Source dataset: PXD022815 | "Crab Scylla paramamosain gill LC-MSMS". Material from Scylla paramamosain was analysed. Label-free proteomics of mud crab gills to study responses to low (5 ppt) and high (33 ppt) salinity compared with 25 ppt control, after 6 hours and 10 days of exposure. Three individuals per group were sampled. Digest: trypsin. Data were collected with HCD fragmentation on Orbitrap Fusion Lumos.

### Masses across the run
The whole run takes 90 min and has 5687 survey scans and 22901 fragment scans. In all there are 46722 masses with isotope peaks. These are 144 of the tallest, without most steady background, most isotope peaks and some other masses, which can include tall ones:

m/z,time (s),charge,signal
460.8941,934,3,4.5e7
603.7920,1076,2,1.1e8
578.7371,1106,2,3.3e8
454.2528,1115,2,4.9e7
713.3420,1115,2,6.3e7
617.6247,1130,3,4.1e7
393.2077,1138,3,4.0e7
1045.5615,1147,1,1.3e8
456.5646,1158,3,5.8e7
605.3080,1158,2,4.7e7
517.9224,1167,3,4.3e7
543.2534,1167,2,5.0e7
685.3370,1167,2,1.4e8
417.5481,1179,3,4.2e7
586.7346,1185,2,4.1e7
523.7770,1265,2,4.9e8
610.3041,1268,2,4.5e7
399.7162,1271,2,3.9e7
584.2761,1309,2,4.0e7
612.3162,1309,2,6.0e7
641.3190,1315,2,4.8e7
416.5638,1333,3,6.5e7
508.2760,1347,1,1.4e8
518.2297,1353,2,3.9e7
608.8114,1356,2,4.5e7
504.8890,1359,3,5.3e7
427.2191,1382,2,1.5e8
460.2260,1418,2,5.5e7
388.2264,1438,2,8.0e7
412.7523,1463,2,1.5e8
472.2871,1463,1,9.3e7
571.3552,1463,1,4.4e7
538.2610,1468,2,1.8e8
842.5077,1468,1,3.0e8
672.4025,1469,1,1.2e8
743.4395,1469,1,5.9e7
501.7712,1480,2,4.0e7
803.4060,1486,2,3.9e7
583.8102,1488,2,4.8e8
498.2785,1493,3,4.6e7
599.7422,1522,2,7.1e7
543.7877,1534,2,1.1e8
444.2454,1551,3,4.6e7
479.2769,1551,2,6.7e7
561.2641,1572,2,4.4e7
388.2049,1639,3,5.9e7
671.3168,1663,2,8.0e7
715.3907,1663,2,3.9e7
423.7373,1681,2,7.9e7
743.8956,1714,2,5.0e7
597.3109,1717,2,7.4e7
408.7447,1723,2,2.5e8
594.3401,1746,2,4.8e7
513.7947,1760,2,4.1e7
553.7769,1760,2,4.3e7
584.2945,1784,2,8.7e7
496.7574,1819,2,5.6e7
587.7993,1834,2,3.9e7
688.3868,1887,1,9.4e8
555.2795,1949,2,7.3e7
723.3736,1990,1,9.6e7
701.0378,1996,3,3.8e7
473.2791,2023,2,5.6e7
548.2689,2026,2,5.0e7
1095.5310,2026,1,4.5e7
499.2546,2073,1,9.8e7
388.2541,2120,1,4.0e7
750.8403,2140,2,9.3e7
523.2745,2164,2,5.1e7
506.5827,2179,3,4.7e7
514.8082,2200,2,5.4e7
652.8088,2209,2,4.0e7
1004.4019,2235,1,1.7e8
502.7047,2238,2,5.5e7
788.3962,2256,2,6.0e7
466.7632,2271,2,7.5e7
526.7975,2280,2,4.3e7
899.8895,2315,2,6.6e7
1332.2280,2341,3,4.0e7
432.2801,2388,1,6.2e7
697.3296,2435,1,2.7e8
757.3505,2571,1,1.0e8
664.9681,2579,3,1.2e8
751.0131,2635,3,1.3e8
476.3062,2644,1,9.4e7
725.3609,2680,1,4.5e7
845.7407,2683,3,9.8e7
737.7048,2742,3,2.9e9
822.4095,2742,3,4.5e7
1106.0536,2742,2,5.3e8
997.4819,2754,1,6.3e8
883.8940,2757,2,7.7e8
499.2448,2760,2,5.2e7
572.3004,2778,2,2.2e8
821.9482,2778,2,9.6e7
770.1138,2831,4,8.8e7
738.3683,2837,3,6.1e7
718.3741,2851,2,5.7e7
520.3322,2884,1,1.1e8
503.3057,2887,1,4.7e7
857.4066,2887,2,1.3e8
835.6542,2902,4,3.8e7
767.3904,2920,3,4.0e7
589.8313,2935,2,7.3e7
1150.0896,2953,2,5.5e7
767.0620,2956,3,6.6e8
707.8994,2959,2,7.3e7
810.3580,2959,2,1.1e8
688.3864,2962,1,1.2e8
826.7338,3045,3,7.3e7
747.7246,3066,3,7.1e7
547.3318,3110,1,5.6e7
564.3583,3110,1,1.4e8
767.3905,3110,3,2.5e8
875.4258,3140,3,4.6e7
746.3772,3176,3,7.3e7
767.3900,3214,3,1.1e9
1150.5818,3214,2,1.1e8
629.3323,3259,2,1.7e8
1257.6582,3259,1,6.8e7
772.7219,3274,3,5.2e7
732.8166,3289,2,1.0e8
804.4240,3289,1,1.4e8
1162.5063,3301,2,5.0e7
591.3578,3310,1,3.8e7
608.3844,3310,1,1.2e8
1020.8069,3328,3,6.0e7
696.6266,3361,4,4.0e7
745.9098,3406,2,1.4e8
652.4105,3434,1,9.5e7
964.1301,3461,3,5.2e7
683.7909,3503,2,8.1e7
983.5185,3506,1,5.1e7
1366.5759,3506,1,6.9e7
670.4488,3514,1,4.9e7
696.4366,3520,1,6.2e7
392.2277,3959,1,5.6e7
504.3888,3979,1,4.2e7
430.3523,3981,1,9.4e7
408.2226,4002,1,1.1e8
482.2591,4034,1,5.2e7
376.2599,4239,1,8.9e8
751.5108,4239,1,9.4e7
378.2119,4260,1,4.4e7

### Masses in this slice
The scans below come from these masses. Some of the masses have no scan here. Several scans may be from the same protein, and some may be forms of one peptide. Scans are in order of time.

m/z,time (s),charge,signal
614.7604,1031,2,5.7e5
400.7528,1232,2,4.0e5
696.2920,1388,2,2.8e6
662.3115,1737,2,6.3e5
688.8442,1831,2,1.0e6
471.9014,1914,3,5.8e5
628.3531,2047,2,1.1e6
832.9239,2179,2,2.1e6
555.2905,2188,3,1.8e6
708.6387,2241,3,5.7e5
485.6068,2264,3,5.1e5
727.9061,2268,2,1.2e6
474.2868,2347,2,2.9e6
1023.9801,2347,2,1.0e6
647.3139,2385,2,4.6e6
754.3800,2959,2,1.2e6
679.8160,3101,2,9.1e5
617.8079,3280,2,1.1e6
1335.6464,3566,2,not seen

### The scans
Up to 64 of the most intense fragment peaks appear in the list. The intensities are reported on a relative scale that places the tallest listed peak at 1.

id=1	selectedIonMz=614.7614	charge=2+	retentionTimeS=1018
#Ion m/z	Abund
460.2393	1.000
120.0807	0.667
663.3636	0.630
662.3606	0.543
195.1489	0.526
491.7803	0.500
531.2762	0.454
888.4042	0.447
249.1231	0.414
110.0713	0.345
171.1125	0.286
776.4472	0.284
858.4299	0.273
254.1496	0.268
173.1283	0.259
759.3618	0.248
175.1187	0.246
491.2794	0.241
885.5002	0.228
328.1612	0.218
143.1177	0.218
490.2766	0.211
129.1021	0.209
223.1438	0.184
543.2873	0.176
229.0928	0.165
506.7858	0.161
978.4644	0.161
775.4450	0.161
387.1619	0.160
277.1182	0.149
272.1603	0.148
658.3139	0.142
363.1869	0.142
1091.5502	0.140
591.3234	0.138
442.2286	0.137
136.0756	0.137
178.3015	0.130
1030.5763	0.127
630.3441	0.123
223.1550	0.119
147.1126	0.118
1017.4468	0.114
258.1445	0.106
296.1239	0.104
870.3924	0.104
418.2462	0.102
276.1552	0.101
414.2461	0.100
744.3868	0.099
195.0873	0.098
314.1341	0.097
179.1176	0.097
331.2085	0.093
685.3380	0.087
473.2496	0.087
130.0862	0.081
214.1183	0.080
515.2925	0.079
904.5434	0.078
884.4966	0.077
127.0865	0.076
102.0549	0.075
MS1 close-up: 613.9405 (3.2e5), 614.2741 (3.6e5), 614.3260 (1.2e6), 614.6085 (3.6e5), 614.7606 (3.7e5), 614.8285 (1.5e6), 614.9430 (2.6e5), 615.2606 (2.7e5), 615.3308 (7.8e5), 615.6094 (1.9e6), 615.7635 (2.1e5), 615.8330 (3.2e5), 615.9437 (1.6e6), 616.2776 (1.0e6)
Annotated peaks: none
Proposed sequence: unknown

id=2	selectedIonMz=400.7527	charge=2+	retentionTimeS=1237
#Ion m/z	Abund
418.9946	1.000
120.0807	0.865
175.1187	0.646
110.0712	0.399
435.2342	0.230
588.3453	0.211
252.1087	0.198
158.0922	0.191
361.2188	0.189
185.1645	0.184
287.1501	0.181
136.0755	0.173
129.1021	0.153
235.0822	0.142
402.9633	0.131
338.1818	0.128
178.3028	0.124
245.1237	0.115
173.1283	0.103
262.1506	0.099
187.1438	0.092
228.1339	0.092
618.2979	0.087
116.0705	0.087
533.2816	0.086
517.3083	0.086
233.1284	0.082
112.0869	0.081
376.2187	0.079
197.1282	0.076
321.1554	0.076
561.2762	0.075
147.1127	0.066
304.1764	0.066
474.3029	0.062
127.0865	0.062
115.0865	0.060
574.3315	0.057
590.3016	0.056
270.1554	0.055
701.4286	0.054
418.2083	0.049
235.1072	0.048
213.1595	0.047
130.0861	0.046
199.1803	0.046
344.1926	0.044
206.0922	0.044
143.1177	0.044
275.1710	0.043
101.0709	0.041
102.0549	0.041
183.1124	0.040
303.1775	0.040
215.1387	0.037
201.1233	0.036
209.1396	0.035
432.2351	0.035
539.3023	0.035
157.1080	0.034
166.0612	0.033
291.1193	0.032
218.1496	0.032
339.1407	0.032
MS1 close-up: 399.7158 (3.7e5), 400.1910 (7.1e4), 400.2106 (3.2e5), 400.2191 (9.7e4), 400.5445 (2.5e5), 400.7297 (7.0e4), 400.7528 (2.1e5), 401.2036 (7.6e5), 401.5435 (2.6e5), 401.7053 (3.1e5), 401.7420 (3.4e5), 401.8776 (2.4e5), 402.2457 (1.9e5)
Annotated peaks:
| m/z | ion |
|---|---|
| 112.0869 | imm(R-NH3) |
| 157.1080 | y1-H2O |
| 158.0922 | y1-NH3 |
| 175.1187 | y1 |
| 185.1645 | a2 |
| 213.1595 | b2 |
| 228.1339 | AGV internal |
| 245.1237 | y2-NH3 |
| 262.1506 | y2 |
| 344.1926 | y3-NH3 |
| 361.2188 | y3 |
| 517.3083 | y5 |
| 588.3453 | y6 |
| 701.4286 | y7 |
Proposed sequence: VLAGVVSR - confident

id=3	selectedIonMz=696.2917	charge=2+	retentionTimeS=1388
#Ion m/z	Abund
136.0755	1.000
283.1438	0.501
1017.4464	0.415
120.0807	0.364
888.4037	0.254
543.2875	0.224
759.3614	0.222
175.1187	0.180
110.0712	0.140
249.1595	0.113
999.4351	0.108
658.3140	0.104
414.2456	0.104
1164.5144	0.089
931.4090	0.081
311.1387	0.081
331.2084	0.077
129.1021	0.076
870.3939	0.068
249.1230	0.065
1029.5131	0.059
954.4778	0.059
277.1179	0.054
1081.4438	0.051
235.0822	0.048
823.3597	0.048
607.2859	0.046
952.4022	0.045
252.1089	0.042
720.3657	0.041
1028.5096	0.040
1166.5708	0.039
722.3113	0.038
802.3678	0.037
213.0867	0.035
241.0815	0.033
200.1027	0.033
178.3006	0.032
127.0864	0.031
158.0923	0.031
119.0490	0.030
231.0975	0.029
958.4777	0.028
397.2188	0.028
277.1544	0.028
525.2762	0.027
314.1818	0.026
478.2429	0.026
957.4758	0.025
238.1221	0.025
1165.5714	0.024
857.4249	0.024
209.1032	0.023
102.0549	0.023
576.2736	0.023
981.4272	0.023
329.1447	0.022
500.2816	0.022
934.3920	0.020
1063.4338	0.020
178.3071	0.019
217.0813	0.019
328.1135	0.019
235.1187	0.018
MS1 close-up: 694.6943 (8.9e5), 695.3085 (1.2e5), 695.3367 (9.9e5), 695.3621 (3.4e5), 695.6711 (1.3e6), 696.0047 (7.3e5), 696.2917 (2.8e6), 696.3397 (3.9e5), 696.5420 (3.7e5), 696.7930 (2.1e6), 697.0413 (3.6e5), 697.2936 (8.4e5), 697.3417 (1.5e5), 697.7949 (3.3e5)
Annotated peaks:
| m/z | ion |
|---|---|
| 102.0549 | imm(E) |
| 120.0807 | imm(F) |
| 136.0755 | imm(Y) |
| 158.0923 | y1-NH3 |
| 175.1187 | y1 |
| 213.0867 | ET-H2O internal |
| 217.0813 | TD internal |
| 231.0975 | ET internal |
| 249.1230 | FE-CO internal |
| 277.1179 | FE internal |
| 283.1438 | a2 |
| 311.1387 | b2 |
| 314.1818 | y3-NH3 |
| 331.2084 | y3 |
| 414.2456 | y4-CH4SO |
| 478.2429 | y4 |
| 543.2875 | y5-CH4SO |
| 607.2859 | y5 |
| 658.3140 | y6-CH4SO |
| 722.3113 | y6 |
| 759.3614 | y7-CH4SO |
| 823.3597 | y7 |
| 888.4037 | y8-CH4SO |
| 934.3920 | y8-H2O |
| 952.4022 | y8 |
| 1017.4464 | y9-CH4SO |
| 1063.4338 | y9-H2O |
| 1081.4438 | y9 |
| 1164.5144 | y10-CH4SO |
Proposed sequence: YFEETDEM[+15.9949]GVR - confident

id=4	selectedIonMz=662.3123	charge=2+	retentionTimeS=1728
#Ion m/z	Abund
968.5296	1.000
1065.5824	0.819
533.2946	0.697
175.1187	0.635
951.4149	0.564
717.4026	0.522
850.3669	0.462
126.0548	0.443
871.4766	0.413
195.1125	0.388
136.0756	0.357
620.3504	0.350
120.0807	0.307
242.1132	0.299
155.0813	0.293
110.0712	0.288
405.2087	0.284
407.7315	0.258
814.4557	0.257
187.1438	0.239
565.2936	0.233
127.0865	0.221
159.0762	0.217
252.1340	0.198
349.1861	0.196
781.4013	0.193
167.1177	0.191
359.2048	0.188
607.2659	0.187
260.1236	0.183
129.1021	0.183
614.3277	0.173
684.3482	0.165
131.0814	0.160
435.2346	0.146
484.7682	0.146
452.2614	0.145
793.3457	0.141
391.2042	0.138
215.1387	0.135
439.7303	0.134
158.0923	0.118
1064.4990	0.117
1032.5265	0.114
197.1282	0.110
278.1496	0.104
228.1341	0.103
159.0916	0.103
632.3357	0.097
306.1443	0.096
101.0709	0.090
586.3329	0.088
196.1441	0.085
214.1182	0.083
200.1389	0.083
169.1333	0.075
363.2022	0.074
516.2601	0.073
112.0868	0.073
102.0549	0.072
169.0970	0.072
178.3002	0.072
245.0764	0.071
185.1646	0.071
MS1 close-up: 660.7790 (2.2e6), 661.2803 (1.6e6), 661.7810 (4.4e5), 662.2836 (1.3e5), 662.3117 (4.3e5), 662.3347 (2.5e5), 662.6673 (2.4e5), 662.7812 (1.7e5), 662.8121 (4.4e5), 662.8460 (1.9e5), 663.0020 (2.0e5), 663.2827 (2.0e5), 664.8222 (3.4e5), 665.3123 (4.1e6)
Annotated peaks:
| m/z | ion |
|---|---|
| 102.0549 | imm(E) |
| 112.0868 | imm(R-NH3) |
| 131.0814 | a2 |
| 158.0923 | y1-NH3 |
| 159.0762 | b2 |
| 159.0916 | imm(W) |
| 175.1187 | y1 |
| 242.1132 | b3-H2O |
| 260.1236 | b3 |
| 405.2087 | y3 |
| 607.2659 | y5 |
| 793.3457 | y6 |
| 850.3669 | y7 |
| 951.4149 | y8 |
| 1064.4990 | y9 |
Proposed sequence: SATLTGWSDTER - confident

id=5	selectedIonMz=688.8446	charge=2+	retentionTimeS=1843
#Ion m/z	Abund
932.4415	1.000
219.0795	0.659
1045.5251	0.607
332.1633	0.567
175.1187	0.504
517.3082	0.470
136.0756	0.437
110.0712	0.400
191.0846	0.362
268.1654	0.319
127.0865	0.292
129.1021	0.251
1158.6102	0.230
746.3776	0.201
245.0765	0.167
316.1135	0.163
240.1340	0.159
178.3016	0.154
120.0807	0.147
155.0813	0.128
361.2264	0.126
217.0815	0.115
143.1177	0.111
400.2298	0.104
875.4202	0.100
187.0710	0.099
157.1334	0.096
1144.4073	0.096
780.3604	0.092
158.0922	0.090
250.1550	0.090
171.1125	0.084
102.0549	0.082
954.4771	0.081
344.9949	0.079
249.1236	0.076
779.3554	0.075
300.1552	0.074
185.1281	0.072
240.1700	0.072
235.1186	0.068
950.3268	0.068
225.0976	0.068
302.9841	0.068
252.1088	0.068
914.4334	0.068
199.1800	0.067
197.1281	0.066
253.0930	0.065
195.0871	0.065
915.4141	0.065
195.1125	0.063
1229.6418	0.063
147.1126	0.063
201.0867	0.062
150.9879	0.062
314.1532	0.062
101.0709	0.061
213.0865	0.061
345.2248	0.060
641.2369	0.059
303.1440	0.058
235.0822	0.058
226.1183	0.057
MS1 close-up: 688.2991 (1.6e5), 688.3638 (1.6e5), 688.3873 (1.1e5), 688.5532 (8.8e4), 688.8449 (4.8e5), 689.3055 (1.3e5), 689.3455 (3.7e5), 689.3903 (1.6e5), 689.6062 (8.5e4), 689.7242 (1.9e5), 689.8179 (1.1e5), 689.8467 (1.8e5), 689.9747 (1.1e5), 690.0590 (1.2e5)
Annotated peaks:
| m/z | ion |
|---|---|
| 102.0549 | imm(E) |
| 143.1177 | IG-CO internal |
| 155.0813 | b2-CH4SO |
| 157.1334 | AL-CO internal |
| 158.0922 | y1-NH3 |
| 171.1125 | IG internal |
| 175.1187 | y1 |
| 185.1281 | AL internal |
| 187.0710 | GE internal |
| 191.0846 | a2 |
| 219.0795 | b2 |
| 268.1654 | b3-CH4SO |
| 300.1552 | IGE internal |
| 314.1532 | b3-H2O |
| 332.1633 | b3 |
| 345.2248 | y3 |
| 517.3082 | y5 |
| 746.3776 | y7 |
| 875.4202 | y8 |
| 914.4334 | y9-H2O |
| 915.4141 | y9-NH3 |
| 932.4415 | y9 |
| 1045.5251 | y10 |
| 1158.6102 | y11 |
| 1229.6418 | y12 |
Proposed sequence: M[+15.9949]ALIGENDATGIR - confident

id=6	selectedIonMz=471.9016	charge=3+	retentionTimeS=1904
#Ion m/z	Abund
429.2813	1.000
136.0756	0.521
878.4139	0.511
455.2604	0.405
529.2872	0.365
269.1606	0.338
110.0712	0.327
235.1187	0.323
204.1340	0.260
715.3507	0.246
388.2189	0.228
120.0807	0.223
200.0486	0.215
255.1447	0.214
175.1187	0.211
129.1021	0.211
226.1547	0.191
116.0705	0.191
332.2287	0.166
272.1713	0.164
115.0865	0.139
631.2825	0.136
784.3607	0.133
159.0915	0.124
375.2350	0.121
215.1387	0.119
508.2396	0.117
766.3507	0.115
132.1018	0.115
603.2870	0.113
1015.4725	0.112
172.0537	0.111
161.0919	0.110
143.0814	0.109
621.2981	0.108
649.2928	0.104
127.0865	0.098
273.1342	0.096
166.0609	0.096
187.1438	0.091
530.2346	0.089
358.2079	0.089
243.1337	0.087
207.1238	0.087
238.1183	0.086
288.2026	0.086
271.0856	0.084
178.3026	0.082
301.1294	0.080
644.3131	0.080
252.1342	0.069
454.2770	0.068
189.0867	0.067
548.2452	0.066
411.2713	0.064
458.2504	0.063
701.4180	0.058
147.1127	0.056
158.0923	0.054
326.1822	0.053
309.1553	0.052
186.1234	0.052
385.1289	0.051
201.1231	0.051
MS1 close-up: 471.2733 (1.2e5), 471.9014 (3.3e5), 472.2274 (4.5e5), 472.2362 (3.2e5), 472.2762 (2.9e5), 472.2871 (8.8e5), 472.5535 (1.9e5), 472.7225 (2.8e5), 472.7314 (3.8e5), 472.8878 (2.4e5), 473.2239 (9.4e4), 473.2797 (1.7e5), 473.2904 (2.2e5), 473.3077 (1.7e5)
Annotated peaks:
| m/z | ion |
|---|---|
| 110.0712 | imm(H) |
| 136.0756 | imm(Y) |
| 158.0923 | y1-NH3 |
| 159.0915 | imm(W) |
| 161.0919 | a2 |
| 175.1187 | y1 |
| 189.0867 | b2 |
| 255.1447 | y2-NH3 |
| 272.1713 | y2 |
| 458.2504 | y3 |
| 508.2396 | y8++ |
| 529.2872 | y4 |
| 644.3131 | y5 |
| 715.3507 | y6 |
| 878.4139 | y7 |
| 1015.4725 | y8 |
Proposed sequence: STLPHYADAWPR - confident

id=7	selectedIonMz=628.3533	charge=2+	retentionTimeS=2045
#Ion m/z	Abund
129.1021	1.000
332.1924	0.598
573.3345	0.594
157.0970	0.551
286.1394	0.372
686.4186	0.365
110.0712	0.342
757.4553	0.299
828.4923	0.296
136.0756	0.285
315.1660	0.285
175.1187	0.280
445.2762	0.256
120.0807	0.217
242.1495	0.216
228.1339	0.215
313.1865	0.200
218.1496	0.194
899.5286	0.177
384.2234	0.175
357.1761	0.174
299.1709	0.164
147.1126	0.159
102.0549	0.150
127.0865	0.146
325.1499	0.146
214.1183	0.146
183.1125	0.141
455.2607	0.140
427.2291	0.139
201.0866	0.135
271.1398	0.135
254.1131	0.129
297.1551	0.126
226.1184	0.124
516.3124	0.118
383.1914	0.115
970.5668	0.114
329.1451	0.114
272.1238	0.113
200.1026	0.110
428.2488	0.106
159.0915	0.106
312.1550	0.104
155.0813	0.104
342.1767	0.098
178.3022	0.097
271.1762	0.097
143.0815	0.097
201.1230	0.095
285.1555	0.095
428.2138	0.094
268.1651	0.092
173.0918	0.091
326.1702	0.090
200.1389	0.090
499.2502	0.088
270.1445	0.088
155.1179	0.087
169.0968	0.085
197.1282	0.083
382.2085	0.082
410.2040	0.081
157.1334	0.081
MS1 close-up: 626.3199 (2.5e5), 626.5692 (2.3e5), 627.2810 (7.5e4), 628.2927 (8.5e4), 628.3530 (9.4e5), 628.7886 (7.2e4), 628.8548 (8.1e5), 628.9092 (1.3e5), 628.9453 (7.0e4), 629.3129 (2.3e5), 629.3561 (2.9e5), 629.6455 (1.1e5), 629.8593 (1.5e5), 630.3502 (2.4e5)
Annotated peaks:
| m/z | ion |
|---|---|
| 102.0549 | imm(E) |
| 129.1021 | a2 |
| 143.0815 | AA internal |
| 147.1126 | y1 |
| 157.0970 | b2 |
| 173.0918 | EA-CO internal |
| 200.1389 | y2-H2O |
| 201.0866 | EA internal |
| 201.1230 | y2-NH3 |
| 214.1183 | AAA internal |
| 218.1496 | y2 |
| 228.1339 | IN internal |
| 242.1495 | AIG internal |
| 254.1131 | EAA-H2O internal |
| 272.1238 | EAA internal |
| 285.1555 | AAAA internal |
| 286.1394 | b3 |
| 299.1709 | AIN internal |
| 313.1865 | AAIG internal |
| 315.1660 | y3-NH3 |
| 332.1924 | y3 |
| 357.1761 | b4 |
| 410.2040 | b5-H2O |
| 428.2138 | b5 |
| 428.2488 | y4-NH3 |
| 445.2762 | y4 |
| 499.2502 | b6 |
| 516.3124 | y5 |
| 573.3345 | y6 |
| 686.4186 | y7 |
| 757.4553 | y8 |
| 828.4923 | y9 |
| 899.5286 | y10 |
| 970.5668 | y11 |
Proposed sequence: GVEAAAAIGAINAK - confident

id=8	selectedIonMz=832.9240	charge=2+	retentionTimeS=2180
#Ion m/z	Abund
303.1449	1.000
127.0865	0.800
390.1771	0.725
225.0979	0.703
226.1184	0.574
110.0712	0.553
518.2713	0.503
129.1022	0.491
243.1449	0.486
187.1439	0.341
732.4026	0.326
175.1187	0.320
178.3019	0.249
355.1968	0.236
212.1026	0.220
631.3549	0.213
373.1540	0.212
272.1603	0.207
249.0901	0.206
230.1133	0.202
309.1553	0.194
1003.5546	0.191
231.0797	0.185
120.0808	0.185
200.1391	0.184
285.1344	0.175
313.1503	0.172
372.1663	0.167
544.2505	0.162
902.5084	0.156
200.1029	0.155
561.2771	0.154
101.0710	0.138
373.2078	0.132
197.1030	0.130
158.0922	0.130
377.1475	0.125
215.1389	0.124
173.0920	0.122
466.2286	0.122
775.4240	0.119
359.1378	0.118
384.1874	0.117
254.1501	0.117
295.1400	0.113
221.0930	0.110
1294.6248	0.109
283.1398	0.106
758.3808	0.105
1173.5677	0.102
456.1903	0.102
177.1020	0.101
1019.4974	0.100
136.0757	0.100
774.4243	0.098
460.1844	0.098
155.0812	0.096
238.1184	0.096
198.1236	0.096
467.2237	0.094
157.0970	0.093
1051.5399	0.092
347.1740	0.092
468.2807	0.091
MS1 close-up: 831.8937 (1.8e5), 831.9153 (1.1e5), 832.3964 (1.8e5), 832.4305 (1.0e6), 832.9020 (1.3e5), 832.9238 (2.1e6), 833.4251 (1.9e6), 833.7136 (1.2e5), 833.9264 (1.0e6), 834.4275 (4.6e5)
Annotated peaks: none
Proposed sequence: none found

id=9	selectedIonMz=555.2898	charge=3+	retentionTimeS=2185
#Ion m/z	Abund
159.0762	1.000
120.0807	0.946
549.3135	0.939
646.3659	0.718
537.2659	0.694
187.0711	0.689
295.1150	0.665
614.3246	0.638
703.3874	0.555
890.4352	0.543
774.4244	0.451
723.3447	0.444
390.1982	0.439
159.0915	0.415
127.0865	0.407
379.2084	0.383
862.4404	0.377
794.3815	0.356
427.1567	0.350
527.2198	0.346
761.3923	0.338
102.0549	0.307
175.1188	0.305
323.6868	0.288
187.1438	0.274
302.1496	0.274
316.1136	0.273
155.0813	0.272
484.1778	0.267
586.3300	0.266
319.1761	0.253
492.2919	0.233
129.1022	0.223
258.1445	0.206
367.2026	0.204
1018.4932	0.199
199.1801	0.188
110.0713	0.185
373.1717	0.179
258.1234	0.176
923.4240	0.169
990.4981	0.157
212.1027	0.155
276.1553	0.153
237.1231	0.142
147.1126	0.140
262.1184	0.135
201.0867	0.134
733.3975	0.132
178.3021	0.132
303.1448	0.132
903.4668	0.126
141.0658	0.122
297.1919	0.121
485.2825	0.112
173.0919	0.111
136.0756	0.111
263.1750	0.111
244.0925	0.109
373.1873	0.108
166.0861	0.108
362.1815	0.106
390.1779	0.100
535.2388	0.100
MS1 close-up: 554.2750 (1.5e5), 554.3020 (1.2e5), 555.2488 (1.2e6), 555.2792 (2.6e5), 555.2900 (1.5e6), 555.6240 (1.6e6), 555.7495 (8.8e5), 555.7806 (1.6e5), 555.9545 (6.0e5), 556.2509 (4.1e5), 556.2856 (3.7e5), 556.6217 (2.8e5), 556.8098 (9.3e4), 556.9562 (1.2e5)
Annotated peaks:
| m/z | ion |
|---|---|
| 102.0549 | imm(E) |
| 120.0807 | imm(F) |
| 175.1188 | y1 |
| 187.1438 | a2 |
| 212.1027 | GPG internal |
| 323.6868 | y6++ |
| 362.1815 | y3-NH3 |
| 379.2084 | y3 |
| 485.2825 | b4 |
| 492.2919 | y4 |
| 549.3135 | y5 |
| 586.3300 | a5 |
| 614.3246 | b5 |
| 646.3659 | y6 |
| 703.3874 | y7 |
| 733.3975 | a6 |
| 761.3923 | b6 |
| 774.4244 | y8 |
| 862.4404 | a7 |
| 890.4352 | b7 |
| 903.4668 | y9 |
| 990.4981 | a9 |
| 1018.4932 | b9 |
Proposed sequence: TIRNEFEAGPGIGFR - confident

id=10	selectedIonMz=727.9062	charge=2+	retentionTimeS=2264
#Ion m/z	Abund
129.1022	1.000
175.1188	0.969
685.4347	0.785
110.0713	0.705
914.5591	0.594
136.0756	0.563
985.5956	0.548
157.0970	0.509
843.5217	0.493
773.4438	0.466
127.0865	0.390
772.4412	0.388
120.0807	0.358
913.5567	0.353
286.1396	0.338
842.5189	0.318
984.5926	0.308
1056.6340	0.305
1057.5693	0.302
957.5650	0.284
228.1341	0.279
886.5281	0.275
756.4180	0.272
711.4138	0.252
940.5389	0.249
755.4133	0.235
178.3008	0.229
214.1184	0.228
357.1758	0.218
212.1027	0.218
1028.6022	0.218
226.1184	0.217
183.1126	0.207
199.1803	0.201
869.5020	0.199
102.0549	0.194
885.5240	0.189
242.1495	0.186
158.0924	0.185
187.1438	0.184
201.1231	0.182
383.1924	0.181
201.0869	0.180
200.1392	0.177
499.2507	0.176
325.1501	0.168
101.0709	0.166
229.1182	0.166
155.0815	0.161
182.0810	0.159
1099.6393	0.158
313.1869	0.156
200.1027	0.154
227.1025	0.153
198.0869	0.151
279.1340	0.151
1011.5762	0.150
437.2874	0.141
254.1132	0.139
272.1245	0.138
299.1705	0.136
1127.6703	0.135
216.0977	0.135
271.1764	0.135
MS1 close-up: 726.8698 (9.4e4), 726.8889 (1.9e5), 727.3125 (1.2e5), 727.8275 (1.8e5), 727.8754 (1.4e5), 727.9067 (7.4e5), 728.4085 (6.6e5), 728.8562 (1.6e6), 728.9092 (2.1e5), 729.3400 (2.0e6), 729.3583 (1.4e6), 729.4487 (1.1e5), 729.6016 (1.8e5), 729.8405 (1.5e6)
Against scan 7, the neutral mass is about 199.11 Da heavier. Recurring here: scan 7's b2, b3, b4 and b6. Shifted by that mass: that scan's y6 to 772.4412 (y7 here), y7 to 885.5240 (y8 here).
Annotated peaks:
| m/z | ion |
|---|---|
| 102.0549 | imm(E) |
| 129.1022 | a2 |
| 157.0970 | b2 |
| 158.0924 | y1-NH3 |
| 175.1188 | y1 |
| 214.1184 | AAA internal |
| 242.1495 | AIG internal |
| 254.1132 | EAA-H2O internal |
| 272.1245 | EAA internal |
| 286.1396 | b3 |
| 299.1705 | AIN internal |
| 313.1869 | AAIG internal |
| 357.1758 | b4 |
| 499.2507 | b6 |
| 755.4133 | y7-NH3 |
| 772.4412 | y7 |
| 885.5240 | y8 |
Proposed sequence: GVEAAAAIGAINAK[+43.0058]R - probable

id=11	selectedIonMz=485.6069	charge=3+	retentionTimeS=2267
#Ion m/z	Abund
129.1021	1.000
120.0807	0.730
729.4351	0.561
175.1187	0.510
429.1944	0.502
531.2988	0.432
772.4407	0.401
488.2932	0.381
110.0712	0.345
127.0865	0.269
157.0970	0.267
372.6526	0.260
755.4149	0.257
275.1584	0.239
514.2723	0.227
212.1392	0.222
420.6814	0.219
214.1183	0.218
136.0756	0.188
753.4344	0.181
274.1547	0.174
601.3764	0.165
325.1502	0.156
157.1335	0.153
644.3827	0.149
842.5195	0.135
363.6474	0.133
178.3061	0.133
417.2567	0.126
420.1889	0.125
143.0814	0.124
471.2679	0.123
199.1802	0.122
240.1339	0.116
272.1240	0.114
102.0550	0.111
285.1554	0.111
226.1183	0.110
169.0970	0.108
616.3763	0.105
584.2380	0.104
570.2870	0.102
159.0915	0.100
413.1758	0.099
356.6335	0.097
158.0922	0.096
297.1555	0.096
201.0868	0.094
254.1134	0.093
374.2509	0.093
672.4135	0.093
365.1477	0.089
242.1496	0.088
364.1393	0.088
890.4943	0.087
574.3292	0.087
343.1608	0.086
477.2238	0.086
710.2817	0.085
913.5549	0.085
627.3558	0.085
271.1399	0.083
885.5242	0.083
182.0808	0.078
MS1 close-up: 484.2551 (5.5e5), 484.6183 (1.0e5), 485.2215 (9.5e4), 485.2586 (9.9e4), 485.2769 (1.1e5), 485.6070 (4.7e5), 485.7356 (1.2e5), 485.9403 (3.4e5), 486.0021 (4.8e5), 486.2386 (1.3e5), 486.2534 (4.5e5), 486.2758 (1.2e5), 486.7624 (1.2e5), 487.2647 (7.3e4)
The same neutral mass as scan 10, in a different charge state and at about the same time. The peaks in common include scan 10's b2, y1, y7 and y8.
Annotated peaks:
| m/z | ion |
|---|---|
| 102.0550 | imm(E) |
| 129.1021 | a2 |
| 157.0970 | b2 |
| 158.0922 | y1-NH3 |
| 175.1187 | y1 |
| 214.1183 | AAA internal |
| 242.1496 | AIG internal |
| 254.1134 | EAA-H2O internal |
| 272.1240 | EAA internal |
| 285.1554 | AAAA internal |
| 343.1608 | EAAA internal |
| 417.2567 | y3 |
| 514.2723 | y4-NH3 |
| 531.2988 | y4 |
| 570.2870 | b7 |
| 627.3558 | y5-NH3 |
| 644.3827 | y5 |
| 755.4149 | y7-NH3 |
| 772.4407 | y7 |
| 885.5242 | y8 |
Proposed sequence: GVEAAAAIGAINAK[+43.0058]R - probable

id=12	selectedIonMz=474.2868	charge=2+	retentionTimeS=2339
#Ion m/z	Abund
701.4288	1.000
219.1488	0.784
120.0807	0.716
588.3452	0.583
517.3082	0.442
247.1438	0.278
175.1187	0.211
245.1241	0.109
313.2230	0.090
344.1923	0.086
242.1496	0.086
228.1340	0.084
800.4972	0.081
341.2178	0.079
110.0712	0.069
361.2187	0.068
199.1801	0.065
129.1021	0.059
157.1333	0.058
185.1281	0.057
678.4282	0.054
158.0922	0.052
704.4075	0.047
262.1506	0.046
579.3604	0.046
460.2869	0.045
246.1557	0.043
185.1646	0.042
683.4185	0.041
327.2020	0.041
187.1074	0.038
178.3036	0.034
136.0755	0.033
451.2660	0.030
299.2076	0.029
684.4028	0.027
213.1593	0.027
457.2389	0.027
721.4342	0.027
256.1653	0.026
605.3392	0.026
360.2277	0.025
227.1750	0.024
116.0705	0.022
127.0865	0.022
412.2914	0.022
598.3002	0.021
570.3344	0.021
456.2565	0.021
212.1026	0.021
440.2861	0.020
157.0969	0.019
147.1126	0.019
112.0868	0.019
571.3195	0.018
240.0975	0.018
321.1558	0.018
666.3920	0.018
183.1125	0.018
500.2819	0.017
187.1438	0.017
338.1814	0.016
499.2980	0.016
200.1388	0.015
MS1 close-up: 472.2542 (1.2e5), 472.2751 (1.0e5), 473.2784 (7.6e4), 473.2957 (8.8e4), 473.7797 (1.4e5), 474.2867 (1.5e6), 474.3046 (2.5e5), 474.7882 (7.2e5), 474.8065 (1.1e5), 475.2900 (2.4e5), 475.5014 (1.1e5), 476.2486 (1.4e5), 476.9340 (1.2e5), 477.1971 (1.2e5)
Compared with scan 2, the neutral mass is about 147.07 Da heavier. Recurring here: scan 2's y1, y2, y3, y5, y6 and y7. Moved by the same mass: that scan's b2 to 360.2277 (b3 here).
Annotated peaks:
| m/z | ion |
|---|---|
| 112.0868 | imm(R-NH3) |
| 120.0807 | imm(F) |
| 129.1021 | GV-CO internal |
| 157.0969 | GV internal |
| 157.1333 | LA-CO internal |
| 158.0922 | y1-NH3 |
| 175.1187 | y1 |
| 185.1281 | LA internal |
| 185.1646 | VL-CO internal |
| 187.1074 | VS internal |
| 213.1593 | VL internal |
| 219.1488 | a2 |
| 228.1340 | AGV internal |
| 242.1496 | LAG internal |
| 245.1241 | y2-NH3 |
| 247.1438 | b2 |
| 256.1653 | GVV internal |
| 262.1506 | y2 |
| 327.2020 | AGVV internal |
| 341.2178 | VLAG internal |
| 344.1923 | y3-NH3 |
| 360.2277 | b3 |
| 361.2187 | y3 |
| 460.2869 | y4 |
| 499.2980 | y5-H2O |
| 500.2819 | y5-NH3 |
| 517.3082 | y5 |
| 570.3344 | y6-H2O |
| 571.3195 | y6-NH3 |
| 588.3452 | y6 |
| 683.4185 | y7-H2O |
| 684.4028 | y7-NH3 |
| 701.4288 | y7 |
| 800.4972 | y8 |
Proposed sequence: FVLAGVVSR - confident

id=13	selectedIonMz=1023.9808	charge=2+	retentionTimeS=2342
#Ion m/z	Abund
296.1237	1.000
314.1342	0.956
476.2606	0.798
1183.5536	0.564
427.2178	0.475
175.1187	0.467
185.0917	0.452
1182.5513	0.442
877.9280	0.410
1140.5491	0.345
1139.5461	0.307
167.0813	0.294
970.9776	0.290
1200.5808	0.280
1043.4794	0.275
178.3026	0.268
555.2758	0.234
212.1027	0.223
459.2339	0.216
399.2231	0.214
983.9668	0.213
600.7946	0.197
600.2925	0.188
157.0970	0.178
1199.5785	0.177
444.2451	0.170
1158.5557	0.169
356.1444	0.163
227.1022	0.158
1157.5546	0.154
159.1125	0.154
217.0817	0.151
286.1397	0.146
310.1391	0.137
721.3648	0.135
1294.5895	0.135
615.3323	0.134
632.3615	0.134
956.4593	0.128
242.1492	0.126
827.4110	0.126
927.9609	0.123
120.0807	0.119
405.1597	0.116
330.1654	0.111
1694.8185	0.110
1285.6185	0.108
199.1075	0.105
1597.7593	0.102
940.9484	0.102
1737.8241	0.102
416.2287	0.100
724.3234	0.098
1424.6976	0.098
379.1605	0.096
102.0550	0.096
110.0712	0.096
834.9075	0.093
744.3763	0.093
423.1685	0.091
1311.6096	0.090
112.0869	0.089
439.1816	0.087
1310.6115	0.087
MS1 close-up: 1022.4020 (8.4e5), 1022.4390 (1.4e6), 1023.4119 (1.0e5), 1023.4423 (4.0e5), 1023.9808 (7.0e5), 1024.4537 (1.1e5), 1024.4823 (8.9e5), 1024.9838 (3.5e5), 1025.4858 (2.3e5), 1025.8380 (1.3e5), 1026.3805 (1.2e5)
Annotated peaks:
| m/z | ion |
|---|---|
| 102.0550 | imm(E) |
| 112.0869 | imm(R-NH3) |
| 120.0807 | imm(F) |
| 175.1187 | y1 |
| 212.1027 | b2-H2O |
| 459.2339 | y4-NH3 |
| 476.2606 | y4 |
| 615.3323 | y5-NH3 |
| 632.3615 | y5 |
| 744.3763 | y6-NH3 |
| 1199.5785 | y10-CH4SO |
Proposed sequence: [+43.0058]-SVPSELQPEEM[+15.9949]ERPGFR - unlikely

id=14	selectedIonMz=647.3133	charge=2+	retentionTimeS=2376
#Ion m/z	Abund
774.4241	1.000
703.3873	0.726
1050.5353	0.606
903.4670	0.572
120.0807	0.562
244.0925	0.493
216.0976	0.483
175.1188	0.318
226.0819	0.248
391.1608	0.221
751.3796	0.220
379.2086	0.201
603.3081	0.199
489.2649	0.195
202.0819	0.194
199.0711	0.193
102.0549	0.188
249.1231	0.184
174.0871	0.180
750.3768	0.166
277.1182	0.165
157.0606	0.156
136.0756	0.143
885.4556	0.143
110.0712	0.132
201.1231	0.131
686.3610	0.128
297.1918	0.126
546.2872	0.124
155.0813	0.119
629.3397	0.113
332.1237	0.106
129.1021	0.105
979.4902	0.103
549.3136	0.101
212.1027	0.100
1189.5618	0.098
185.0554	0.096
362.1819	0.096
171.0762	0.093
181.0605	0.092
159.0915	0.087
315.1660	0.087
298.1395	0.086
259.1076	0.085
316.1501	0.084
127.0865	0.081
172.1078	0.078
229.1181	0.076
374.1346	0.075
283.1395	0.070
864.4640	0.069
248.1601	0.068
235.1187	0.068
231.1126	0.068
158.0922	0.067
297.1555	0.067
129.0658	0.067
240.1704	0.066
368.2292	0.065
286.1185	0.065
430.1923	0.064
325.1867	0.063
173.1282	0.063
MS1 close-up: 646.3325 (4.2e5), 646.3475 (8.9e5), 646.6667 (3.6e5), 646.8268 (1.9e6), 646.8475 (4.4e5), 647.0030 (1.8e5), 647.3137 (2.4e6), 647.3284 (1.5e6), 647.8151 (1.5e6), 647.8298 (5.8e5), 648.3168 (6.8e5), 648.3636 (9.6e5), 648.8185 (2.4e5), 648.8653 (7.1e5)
Relative to scan 9, the neutral mass is about 370.24 Da lighter. Shared peaks include scan 9's y1, y3, y5, y7, y8 and y9. Moved by the same mass: that scan's b5 to 244.0925 (b2 here), b6 to 391.1608 (b3 here).
Annotated peaks:
| m/z | ion |
|---|---|
| 102.0549 | imm(E) |
| 120.0807 | imm(F) |
| 127.0865 | GP-CO internal |
| 129.0658 | AG internal |
| 155.0813 | GP internal |
| 158.0922 | y1-NH3 |
| 175.1188 | y1 |
| 212.1027 | GPG internal |
| 216.0976 | a2 |
| 226.0819 | b2-H2O |
| 244.0925 | b2 |
| 249.1231 | EF-CO internal |
| 259.1076 | EF-H2O internal |
| 277.1182 | EF internal |
| 283.1395 | AGPG internal |
| 325.1867 | GPGI internal |
| 362.1819 | y3-NH3 |
| 374.1346 | b3-NH3 |
| 379.2086 | y3 |
| 391.1608 | b3 |
| 549.3136 | y5 |
| 629.3397 | y6-NH3 |
| 686.3610 | y7-NH3 |
| 703.3873 | y7 |
| 774.4241 | y8 |
| 885.4556 | y9-H2O |
| 903.4670 | y9 |
| 1050.5353 | y10 |
Proposed sequence: NEFEAGPGIGFR - confident

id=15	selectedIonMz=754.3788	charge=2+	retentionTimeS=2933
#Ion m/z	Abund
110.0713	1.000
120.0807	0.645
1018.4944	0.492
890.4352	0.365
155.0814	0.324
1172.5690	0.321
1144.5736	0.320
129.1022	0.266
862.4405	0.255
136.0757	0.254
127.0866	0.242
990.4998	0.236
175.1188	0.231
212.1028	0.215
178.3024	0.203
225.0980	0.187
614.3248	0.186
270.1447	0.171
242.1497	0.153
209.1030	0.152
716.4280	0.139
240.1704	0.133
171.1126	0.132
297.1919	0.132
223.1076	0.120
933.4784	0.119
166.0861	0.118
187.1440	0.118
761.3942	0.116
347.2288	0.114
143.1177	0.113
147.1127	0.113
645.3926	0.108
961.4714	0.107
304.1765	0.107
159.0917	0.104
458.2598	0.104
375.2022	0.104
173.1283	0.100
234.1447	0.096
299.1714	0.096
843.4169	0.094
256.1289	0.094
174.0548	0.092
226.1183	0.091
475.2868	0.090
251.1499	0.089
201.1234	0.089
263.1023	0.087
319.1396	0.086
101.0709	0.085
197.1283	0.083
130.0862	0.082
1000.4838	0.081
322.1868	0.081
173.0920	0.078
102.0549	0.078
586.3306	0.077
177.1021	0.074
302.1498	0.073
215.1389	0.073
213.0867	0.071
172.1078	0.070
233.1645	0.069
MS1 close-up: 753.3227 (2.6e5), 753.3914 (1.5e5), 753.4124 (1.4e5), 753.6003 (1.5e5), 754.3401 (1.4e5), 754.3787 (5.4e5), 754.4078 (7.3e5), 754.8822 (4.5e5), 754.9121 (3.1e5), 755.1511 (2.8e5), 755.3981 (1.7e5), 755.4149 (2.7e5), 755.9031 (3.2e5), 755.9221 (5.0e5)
Against scan 9, the neutral mass is about 156.10 Da lighter. The peaks in common include scan 9's b5, b6, b7 and b9. Shifted by that mass: scan 9's y3 to 223.1076 (y2 here).
Annotated peaks:
| m/z | ion |
|---|---|
| 102.0549 | imm(E) |
| 120.0807 | imm(F) |
| 166.0861 | y1 |
| 187.1440 | a2 |
| 197.1283 | b2-H2O |
| 212.1028 | GPG internal |
| 215.1389 | b2 |
| 223.1076 | y2 |
| 226.1183 | AGP internal |
| 375.2022 | y4-H2O |
| 586.3306 | a5 |
| 614.3248 | b5 |
| 761.3942 | b6 |
| 862.4405 | a7 |
| 890.4352 | b7 |
| 933.4784 | a8 |
| 961.4714 | b8 |
| 990.4998 | a9 |
| 1000.4838 | b9-H2O |
| 1018.4944 | b9 |
| 1144.5736 | a11 |
| 1172.5690 | b11 |
Proposed sequence: TIRNEFEAGPGIGF - confident

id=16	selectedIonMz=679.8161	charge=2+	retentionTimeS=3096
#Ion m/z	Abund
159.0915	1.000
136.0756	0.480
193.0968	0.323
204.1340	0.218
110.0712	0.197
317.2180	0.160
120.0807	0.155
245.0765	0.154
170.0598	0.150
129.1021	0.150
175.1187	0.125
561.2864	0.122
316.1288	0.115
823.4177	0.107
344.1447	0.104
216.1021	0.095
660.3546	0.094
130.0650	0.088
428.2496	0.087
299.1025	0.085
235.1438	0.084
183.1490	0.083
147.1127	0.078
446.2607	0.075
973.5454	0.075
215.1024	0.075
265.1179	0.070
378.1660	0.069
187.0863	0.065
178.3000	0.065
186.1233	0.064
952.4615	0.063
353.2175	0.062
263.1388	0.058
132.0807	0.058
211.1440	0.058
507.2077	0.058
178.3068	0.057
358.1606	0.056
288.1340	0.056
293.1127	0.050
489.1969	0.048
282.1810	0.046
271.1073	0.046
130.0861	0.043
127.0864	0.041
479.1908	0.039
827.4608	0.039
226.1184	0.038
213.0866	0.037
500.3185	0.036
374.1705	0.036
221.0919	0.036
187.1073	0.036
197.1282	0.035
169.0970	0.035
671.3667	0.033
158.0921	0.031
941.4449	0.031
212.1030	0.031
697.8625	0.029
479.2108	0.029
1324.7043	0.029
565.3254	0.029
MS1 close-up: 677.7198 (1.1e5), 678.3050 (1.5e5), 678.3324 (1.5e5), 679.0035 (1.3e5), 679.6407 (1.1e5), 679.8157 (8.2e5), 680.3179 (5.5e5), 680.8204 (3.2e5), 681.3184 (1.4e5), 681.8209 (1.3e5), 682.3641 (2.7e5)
Annotated peaks:
| m/z | ion |
|---|---|
| 129.1021 | y1-H2O |
| 130.0861 | y1-NH3 |
| 136.0756 | imm(Y) |
| 147.1127 | y1 |
| 159.0915 | imm(W) |
| 186.1233 | y2-H2O |
| 187.1073 | y2-NH3 |
| 193.0968 | a2 |
| 204.1340 | y2 |
| 215.1024 | VD internal |
| 221.0919 | b2 |
| 235.1438 | YV-CO internal |
| 245.0765 | DE internal |
| 263.1388 | YV internal |
| 265.1179 | EY-CO internal |
| 288.1340 | WE-CO internal |
| 293.1127 | EY internal |
| 316.1288 | WE internal |
| 317.2180 | y3 |
| 344.1447 | VDE internal |
| 358.1606 | DEL internal |
| 378.1660 | YVD internal |
| 428.2496 | y4-H2O |
| 446.2607 | y4 |
| 479.1908 | YWE internal |
| 507.2077 | EYVD internal |
| 561.2864 | y5 |
| 660.3546 | y6 |
| 823.4177 | y7 |
| 952.4615 | y8 |
Proposed sequence: GYWEYVDELGK - confident

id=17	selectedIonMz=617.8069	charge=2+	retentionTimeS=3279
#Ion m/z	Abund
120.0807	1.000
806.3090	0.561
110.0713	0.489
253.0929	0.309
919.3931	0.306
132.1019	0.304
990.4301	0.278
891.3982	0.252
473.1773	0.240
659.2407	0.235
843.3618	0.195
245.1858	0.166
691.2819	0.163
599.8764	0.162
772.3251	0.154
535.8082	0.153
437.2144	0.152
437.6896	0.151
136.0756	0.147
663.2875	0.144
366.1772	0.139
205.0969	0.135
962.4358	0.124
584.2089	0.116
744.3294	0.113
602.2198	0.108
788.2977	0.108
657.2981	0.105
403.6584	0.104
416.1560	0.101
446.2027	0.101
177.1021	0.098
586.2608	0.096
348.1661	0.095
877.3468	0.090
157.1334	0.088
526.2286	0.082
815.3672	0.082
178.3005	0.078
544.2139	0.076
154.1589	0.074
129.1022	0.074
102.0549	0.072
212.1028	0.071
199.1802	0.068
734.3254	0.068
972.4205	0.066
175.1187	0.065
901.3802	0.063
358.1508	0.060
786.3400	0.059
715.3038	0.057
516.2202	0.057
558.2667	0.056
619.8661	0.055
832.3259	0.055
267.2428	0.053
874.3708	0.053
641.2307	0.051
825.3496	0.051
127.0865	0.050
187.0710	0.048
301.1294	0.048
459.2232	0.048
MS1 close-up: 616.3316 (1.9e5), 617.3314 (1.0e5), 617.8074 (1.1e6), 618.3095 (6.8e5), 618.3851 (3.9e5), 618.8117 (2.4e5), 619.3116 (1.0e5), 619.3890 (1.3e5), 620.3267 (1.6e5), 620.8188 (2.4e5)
Annotated peaks:
| m/z | ion |
|---|---|
| 102.0549 | imm(E) |
| 110.0713 | imm(H) |
| 120.0807 | imm(F) |
| 132.1019 | y1 |
| 136.0756 | imm(Y) |
| 177.1021 | a2 |
| 187.0710 | GE internal |
| 205.0969 | b2 |
| 245.1858 | y2 |
| 253.0929 | HD internal |
| 301.1294 | YH internal |
| 358.1508 | GYH internal |
| 366.1772 | HDL internal |
| 403.6584 | b7++ |
| 416.1560 | YHD internal |
| 437.2144 | HDLA internal |
| 473.1773 | GYHD internal |
| 663.2875 | a6 |
| 691.2819 | b6 |
| 788.2977 | b7-H2O |
| 806.3090 | b7 |
| 891.3982 | a8 |
| 901.3802 | b8-H2O |
| 919.3931 | b8 |
| 962.4358 | a9 |
| 972.4205 | b9-H2O |
| 990.4301 | b9 |
Proposed sequence: FGEGYHDLALL - confident

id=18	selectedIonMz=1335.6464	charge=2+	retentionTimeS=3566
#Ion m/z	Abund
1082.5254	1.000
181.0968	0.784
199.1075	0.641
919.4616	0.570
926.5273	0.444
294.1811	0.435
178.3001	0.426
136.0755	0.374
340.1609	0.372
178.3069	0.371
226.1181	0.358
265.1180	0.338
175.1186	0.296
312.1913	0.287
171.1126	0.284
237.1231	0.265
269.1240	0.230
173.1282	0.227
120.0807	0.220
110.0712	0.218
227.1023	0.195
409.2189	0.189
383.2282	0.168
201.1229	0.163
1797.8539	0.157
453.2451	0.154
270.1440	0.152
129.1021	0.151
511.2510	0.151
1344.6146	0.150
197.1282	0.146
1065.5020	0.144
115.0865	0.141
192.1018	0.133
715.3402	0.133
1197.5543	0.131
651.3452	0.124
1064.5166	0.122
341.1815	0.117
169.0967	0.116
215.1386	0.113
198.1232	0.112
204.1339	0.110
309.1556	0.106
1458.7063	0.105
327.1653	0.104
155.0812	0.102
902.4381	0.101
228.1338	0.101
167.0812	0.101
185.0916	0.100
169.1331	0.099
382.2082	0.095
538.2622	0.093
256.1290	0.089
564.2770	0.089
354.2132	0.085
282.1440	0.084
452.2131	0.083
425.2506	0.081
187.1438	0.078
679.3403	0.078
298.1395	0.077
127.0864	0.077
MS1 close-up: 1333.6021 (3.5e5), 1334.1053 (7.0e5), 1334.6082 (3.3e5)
Annotated peaks:
| m/z | ion |
|---|---|
| 120.0807 | imm(F) |
| 136.0755 | imm(Y) |
| 175.1186 | y1 |
| 237.1231 | a2 |
| 265.1180 | b2 |
| 269.1240 | PGN internal |
| 294.1811 | PTL-H2O internal |
| 298.1395 | APE internal |
| 312.1913 | PTL internal |
| 340.1609 | PQN internal |
| 382.2082 | PGNL internal |
| 383.2282 | PTLA internal |
| 409.2189 | y3 |
| 452.2131 | PEPQ internal |
| 453.2451 | PQNL internal |
| 511.2510 | PGNLE internal |
| 538.2622 | y4 |
| 651.3452 | y5 |
| 679.3403 | PEPQNL internal |
| 715.3402 | PQNLFD internal |
| 902.4381 | y8-NH3 |
| 919.4616 | y8 |
| 1064.5166 | y9-H2O |
| 1065.5020 | y9-NH3 |
| 1082.5254 | y9 |
| 1197.5543 | y10 |
| 1344.6146 | y11 |
Proposed sequence: YTPTLAPEPQNLFDYPGNLEFSR picked at isotope +1 - likely; else YTPTLAPEPQN[+0.9840]LFDYPGNLEFSR - unlikely

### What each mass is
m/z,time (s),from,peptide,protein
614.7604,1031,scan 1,unknown,-
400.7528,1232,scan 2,VLAGVVSR,limulus clotting factor C (A0AAW0V3Y5)
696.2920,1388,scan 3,YFEETDEM[+15.9949]GVR,Fibronectin type-III domain-containing protein (A0AAW0SYI4)
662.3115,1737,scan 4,SATLTGWSDTER,a variant or close relative of limulus clotting factor C (A0AAW0V3Y5)
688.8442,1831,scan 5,M[+15.9949]ALIGENDATGIR,limulus clotting factor C (A0AAW0V3Y5)
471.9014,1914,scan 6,STLPHYADAWPR,limulus clotting factor C (A0AAW0V3Y5)
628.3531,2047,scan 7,GVEAAAAIGAINAK,limulus clotting factor C (A0AAW0V3Y5)
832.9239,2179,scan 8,unknown,-
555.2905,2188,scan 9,TIRNEFEAGPGIGFR,Fibronectin type-III domain-containing protein (A0AAW0SYI4)
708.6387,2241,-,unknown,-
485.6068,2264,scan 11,GVEAAAAIGAINAK[+43.0058]R,limulus clotting factor C (A0AAW0V3Y5)
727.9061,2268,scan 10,GVEAAAAIGAINAK[+43.0058]R,limulus clotting factor C (A0AAW0V3Y5)
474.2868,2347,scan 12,FVLAGVVSR,limulus clotting factor C (A0AAW0V3Y5)
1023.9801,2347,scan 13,[+43.0058]-SVPSELQPEEM[+15.9949]ERPGFR (only a guess),"limulus clotting factor C (A0AAW0V3Y5), if the peptide is right"
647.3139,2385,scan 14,NEFEAGPGIGFR,Fibronectin type-III domain-containing protein (A0AAW0SYI4)
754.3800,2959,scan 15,TIRNEFEAGPGIGF,Fibronectin type-III domain-containing protein (A0AAW0SYI4)
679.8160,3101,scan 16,GYWEYVDELGK,Fibronectin type-III domain-containing protein (A0AAW0SYI4)
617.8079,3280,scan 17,FGEGYHDLALL,limulus clotting factor C (A0AAW0V3Y5)
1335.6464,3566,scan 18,YTPTLAPEPQNLFDYPGNLEFSR picked at isotope +1 (uncertain),Fibronectin type-III domain-containing protein (A0AAW0SYI4)

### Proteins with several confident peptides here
- Scans 2, 4, 5, 6, 7, 10, 11, 12 and 17: 8 peptides of limulus clotting factor C (O3P69_007128, A0AAW0V3Y5) or of its close relatives. Scan 13 may belong here too.
- Scans 3, 9, 14, 15, 16 and 18: 6 peptides of Fibronectin type-III domain-containing protein (O3P69_016836, A0AAW0SYI4). These scans cover residues 178-188, 190-215 and 279-301 of its 313 residues.